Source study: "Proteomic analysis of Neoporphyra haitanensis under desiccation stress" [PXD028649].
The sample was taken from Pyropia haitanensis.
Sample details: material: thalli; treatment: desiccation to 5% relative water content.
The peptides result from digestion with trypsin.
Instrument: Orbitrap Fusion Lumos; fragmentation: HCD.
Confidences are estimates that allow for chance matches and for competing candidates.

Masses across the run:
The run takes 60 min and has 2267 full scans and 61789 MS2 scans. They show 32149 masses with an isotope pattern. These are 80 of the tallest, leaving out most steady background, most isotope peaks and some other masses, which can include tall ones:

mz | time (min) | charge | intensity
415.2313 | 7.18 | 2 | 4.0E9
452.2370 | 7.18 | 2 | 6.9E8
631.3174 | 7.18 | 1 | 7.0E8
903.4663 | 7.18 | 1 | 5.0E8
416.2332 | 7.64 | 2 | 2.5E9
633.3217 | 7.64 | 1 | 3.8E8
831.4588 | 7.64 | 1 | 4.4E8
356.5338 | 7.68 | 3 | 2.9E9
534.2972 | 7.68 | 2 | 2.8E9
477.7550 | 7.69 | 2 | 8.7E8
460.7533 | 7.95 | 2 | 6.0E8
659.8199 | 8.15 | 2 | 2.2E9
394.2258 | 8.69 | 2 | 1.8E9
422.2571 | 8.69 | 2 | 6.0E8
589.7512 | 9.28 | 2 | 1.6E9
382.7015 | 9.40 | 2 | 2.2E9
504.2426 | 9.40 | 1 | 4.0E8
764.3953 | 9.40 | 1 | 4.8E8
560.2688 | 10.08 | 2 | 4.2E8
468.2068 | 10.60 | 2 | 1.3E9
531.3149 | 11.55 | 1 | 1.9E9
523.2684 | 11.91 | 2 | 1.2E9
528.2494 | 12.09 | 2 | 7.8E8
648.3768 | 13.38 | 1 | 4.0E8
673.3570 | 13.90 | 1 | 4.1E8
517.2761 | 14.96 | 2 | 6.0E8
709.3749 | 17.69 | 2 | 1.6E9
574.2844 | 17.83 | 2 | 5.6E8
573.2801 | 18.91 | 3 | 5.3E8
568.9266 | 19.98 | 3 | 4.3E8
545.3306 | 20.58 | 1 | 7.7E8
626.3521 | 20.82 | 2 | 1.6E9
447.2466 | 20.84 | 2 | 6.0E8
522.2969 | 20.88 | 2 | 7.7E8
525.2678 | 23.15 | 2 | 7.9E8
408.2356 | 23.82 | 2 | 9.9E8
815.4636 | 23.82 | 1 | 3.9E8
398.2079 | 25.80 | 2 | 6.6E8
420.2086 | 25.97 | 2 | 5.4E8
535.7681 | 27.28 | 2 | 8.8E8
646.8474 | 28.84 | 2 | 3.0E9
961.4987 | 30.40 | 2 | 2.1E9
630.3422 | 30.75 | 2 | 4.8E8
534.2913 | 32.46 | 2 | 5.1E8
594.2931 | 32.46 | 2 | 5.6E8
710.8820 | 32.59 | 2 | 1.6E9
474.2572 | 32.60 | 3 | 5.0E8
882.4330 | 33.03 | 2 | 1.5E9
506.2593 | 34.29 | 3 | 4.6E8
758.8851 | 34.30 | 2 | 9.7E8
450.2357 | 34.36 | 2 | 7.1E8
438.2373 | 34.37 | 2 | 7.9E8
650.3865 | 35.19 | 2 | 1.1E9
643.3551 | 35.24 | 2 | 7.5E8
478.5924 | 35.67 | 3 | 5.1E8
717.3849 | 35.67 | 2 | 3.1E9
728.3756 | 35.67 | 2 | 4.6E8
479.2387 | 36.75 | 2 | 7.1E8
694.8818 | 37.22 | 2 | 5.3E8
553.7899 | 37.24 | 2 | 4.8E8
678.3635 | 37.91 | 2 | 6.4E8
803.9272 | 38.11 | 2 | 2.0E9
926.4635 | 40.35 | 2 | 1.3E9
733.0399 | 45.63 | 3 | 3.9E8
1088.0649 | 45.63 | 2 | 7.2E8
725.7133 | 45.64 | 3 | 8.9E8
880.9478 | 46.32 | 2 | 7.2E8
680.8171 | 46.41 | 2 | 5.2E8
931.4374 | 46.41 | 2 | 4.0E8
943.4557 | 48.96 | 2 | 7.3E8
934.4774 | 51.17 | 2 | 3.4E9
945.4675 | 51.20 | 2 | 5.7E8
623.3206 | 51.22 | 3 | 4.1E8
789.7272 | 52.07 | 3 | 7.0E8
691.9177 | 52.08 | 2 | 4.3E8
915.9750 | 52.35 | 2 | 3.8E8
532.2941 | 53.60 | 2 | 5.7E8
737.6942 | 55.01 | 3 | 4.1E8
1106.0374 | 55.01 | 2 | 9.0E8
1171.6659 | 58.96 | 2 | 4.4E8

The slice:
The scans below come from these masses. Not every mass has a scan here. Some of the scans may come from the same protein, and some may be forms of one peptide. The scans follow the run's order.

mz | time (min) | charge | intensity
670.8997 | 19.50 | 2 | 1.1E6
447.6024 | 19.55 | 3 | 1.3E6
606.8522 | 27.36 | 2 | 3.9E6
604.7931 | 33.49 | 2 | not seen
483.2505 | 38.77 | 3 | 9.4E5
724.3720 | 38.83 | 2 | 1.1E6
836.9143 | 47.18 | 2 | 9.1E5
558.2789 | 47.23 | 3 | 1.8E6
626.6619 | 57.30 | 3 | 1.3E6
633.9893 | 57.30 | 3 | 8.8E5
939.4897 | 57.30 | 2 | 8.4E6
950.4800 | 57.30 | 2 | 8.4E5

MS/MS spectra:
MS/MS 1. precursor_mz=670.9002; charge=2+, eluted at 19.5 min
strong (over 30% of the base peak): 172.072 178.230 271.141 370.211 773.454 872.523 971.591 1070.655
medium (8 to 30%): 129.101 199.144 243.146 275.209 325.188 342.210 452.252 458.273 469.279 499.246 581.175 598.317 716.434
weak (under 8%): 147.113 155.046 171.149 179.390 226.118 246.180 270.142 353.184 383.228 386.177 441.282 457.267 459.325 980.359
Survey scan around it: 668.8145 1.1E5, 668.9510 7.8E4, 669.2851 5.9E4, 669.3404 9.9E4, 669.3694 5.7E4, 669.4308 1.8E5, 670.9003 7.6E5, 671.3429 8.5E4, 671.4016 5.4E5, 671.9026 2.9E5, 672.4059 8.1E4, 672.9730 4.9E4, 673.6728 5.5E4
Top candidate: no confident match

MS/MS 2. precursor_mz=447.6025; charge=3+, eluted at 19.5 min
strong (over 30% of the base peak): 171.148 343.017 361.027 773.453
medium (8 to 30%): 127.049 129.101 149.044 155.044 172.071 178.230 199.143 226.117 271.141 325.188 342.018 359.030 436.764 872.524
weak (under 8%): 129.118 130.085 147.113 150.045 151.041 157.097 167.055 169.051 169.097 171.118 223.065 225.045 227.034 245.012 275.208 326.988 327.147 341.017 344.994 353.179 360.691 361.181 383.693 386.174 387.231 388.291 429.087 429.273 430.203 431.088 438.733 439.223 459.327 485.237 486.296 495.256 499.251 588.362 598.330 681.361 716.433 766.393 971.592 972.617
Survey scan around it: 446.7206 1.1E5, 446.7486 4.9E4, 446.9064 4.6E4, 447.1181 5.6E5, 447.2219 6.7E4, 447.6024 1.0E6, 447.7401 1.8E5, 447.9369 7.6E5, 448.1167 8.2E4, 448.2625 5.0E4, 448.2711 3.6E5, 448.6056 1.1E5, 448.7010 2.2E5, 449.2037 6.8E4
Top candidate: no peptide assigned

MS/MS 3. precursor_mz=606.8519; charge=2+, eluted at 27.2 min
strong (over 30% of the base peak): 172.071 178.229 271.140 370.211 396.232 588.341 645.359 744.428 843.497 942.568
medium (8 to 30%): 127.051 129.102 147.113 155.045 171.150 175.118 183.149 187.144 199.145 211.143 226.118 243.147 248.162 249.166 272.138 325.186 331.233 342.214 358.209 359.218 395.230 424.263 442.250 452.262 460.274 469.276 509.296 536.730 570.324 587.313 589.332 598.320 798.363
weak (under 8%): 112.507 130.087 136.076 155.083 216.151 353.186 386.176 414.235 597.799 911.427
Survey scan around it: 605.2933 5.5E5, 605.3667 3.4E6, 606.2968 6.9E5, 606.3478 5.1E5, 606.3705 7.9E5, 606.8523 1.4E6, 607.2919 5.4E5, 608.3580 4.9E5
Top candidate: no peptide assigned

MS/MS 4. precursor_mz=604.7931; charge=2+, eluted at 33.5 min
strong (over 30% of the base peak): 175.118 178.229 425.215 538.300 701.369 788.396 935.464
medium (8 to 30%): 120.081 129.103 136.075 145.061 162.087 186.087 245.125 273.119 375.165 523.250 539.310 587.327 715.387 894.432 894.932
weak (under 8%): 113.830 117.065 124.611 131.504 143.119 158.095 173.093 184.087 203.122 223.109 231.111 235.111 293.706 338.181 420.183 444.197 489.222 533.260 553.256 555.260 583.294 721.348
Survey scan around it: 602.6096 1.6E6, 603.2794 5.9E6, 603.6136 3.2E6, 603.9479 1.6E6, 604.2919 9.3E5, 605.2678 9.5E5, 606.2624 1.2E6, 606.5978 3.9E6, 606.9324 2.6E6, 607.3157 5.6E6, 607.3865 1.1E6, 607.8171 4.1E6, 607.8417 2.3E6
Top candidate: SGQFSYLSYR as its M+1 isotope (0.99)
From: Uncharacterized protein (I4F81_005478, A0ACC3BZK3, Pyropia yezoensis)
Ion assignments: 117.065 a2, 120.081 immonium F, 136.075 immonium Y, 145.061 b2, 158.095 y1-17, 175.118 y1, 186.087 internal GQ, 245.125 a3, 273.119 b3, 338.181 y2, 420.183 b4, 425.215 y3, 523.250 y8-18^2+, 538.300 y4, 701.369 y5, 788.396 y6, 935.464 y7

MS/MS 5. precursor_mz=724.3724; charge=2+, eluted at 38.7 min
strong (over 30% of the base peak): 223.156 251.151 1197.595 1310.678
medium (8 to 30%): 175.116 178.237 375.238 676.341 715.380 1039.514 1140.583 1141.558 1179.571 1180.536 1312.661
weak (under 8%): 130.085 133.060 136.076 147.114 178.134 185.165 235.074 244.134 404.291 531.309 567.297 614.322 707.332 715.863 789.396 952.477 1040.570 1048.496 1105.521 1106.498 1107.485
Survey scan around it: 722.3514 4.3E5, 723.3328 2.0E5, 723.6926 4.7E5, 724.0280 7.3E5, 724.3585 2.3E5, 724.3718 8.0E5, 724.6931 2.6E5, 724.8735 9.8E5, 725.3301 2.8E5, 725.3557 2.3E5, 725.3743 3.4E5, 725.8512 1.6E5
Top candidate: HLGTSYLWDTVR (0.99)
From: Uncharacterized protein (I4F81_005478, A0ACC3BZK3, Pyropia yezoensis)
Ion assignments: 136.076 immonium Y, 175.116 y1, 223.156 a2, 251.151 b2, 375.238 y3, 676.341 y5, 715.863 precursor-17^2+, 952.477 y7, 1039.514 y8, 1140.583 y9, 1179.571 y10-18, 1197.595 y10, 1310.678 y11

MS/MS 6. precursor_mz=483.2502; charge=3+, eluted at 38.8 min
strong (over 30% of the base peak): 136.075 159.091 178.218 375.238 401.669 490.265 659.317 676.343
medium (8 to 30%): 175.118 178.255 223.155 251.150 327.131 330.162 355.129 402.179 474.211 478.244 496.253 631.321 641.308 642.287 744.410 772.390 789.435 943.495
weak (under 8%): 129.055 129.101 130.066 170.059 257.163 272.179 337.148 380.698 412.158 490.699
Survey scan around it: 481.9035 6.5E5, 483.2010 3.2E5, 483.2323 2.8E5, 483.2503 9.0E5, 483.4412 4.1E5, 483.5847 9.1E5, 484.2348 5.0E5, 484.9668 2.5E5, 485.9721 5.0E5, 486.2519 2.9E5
The same neutral mass as scan 5, in a different charge state and at about the same time. The peaks in common include scan 5's b2, y1, y3 and y5.
Top candidate: HLGTSYLWDTVR (0.99)
From: Uncharacterized protein (I4F81_005478, A0ACC3BZK3, Pyropia yezoensis)
Ion assignments: 136.075 immonium Y, 159.091 immonium W, 175.118 y1, 223.155 a2, 251.150 b2, 257.163 y2-17, 330.162 b6^2+, 375.238 y3, 478.244 b5-18, 490.265 y4, 496.253 b5, 631.321 a6, 641.308 b6-18, 659.317 b6, 676.343 y5, 744.410 a7, 772.390 b7, 789.435 y6

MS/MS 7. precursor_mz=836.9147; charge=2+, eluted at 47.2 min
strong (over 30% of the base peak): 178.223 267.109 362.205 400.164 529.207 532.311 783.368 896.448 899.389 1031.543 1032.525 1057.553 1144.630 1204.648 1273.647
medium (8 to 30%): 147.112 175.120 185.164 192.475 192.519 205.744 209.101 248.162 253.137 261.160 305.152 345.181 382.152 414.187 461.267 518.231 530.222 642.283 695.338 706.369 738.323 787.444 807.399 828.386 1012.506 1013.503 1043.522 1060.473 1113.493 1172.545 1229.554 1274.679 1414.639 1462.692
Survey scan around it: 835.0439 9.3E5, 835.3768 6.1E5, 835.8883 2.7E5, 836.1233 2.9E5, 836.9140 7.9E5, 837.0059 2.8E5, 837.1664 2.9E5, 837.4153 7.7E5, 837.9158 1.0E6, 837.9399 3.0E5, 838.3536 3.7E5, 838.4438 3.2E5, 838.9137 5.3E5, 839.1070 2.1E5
Top candidate: DFHELGEALEAVNTK (0.99)
From: Uncharacterized protein (I4F81_005478, A0ACC3BZK3, Pyropia yezoensis)
Ion assignments: 147.112 y1, 248.162 y2, 267.109 internal HE, 345.181 y3-17, 362.205 y3, 382.152 b3-18, 400.164 b3, 461.267 y4, 529.207 b4, 532.311 y5, 642.283 b5, 828.386 precursor-17^2+, 899.389 b8, 1031.543 y10, 1144.630 y11, 1273.647 y12

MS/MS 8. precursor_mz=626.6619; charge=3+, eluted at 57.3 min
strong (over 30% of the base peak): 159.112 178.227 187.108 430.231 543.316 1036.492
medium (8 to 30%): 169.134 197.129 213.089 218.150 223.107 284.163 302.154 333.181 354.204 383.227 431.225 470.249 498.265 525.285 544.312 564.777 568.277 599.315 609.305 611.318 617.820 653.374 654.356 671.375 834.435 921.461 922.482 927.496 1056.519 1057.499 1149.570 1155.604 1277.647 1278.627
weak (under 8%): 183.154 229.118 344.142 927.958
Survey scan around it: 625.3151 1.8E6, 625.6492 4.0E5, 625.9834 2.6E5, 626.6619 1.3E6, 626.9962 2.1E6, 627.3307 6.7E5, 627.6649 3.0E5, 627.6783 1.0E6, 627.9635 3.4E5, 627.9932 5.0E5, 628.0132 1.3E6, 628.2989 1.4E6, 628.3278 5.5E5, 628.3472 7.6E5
Top candidate: SVIGMIGALDSYQLPDAK (0.99)
From: Uncharacterized protein (I4F81_005478, A0ACC3BZK3, Pyropia yezoensis)
Ion assignments: 159.112 a2, 187.108 b2, 213.089 internal PD, 218.150 y2, 229.118 internal LD, 302.154 internal IGM, 333.181 y3, 430.231 y4, 470.249 b5-18, 543.316 y5, 653.374 y6-18, 654.356 y6-17, 671.375 y6, 834.435 y7, 921.461 y8, 1036.492 y9, 1149.570 y10, 1277.647 y12

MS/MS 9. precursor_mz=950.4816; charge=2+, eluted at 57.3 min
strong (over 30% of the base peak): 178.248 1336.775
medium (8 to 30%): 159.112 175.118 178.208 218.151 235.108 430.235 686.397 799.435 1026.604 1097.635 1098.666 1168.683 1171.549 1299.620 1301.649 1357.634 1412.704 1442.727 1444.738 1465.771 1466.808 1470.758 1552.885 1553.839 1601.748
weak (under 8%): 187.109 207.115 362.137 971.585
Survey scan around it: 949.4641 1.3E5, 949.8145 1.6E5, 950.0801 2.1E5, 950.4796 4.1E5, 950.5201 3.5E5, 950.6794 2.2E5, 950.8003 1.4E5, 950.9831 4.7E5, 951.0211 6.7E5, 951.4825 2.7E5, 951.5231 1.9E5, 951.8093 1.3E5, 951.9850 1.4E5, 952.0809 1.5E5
Top candidate: SVIGMIGALDSYQLPDAK and a sodium ion in place of a proton (+21.982 Da), position not fixed by the fragments (0.40); or something else (0.60)
From: Uncharacterized protein (I4F81_005478, A0ACC3BZK3, Pyropia yezoensis), if the peptide is right
Ion assignments: 159.112 a2, 187.109 b2, 218.151 y2, 430.235 y4, 1171.549 y10, 1299.620 y12, 1357.634 b13, 1412.704 y13

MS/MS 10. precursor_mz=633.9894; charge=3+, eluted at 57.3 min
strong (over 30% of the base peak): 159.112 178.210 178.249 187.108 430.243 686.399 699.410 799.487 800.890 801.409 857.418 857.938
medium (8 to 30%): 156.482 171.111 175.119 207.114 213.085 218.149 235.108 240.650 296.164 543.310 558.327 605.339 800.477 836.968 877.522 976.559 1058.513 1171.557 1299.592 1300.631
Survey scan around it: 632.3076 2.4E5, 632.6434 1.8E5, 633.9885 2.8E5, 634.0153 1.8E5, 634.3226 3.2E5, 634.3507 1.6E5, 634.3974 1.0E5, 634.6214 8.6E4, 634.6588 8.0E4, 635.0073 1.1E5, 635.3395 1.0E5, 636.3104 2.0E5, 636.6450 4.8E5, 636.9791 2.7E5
Top candidate: SVIGMIGALDSYQLPDAK, carrying a sodium ion in place of a proton (+21.982 Da) at an undetermined site (0.40); or something else (0.60)
From: Uncharacterized protein (I4F81_005478, A0ACC3BZK3, Pyropia yezoensis), if the peptide is right
Ion assignments: 159.112 a2, 187.108 b2, 218.149 y2, 543.310 y5, 800.890 y15^2+, 857.418 y16^2+, 1171.557 y10

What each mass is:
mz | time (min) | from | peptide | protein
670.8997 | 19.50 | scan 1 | unknown | -
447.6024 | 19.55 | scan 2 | unknown | -
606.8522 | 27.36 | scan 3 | unknown | -
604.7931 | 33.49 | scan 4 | SGQFSYLSYR as its M+1 isotope | Uncharacterized protein (A0ACC3BZK3)
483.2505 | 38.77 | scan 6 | HLGTSYLWDTVR | Uncharacterized protein (A0ACC3BZK3)
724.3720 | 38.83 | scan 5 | HLGTSYLWDTVR | Uncharacterized protein (A0ACC3BZK3)
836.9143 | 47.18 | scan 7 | DFHELGEALEAVNTK | Uncharacterized protein (A0ACC3BZK3)
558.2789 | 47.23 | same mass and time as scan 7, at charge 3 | DFHELGEALEAVNTK | Uncharacterized protein (A0ACC3BZK3)
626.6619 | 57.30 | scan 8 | SVIGMIGALDSYQLPDAK | Uncharacterized protein (A0ACC3BZK3)
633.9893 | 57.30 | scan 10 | SVIGMIGALDSYQLPDAK with a sodium ion in place of a proton (+21.982 Da); the site is not settled (only a guess) | Uncharacterized protein (A0ACC3BZK3), if the peptide is right
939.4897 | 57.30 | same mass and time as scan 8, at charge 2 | SVIGMIGALDSYQLPDAK | Uncharacterized protein (A0ACC3BZK3)
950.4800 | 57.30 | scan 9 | SVIGMIGALDSYQLPDAK plus a sodium ion in place of a proton (+21.982 Da), site not determined (only a guess) | Uncharacterized protein (A0ACC3BZK3), if the peptide is right

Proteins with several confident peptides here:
- Scans 4, 5, 6, 7 and 8: 4 peptides of Uncharacterized protein (I4F81_005478, A0ACC3BZK3, Pyropia yezoensis). These scans cover residues 864-875, 891-900, 931-948 and 979-993 of its 1024 residues. Scans 9 and 10 may belong here too.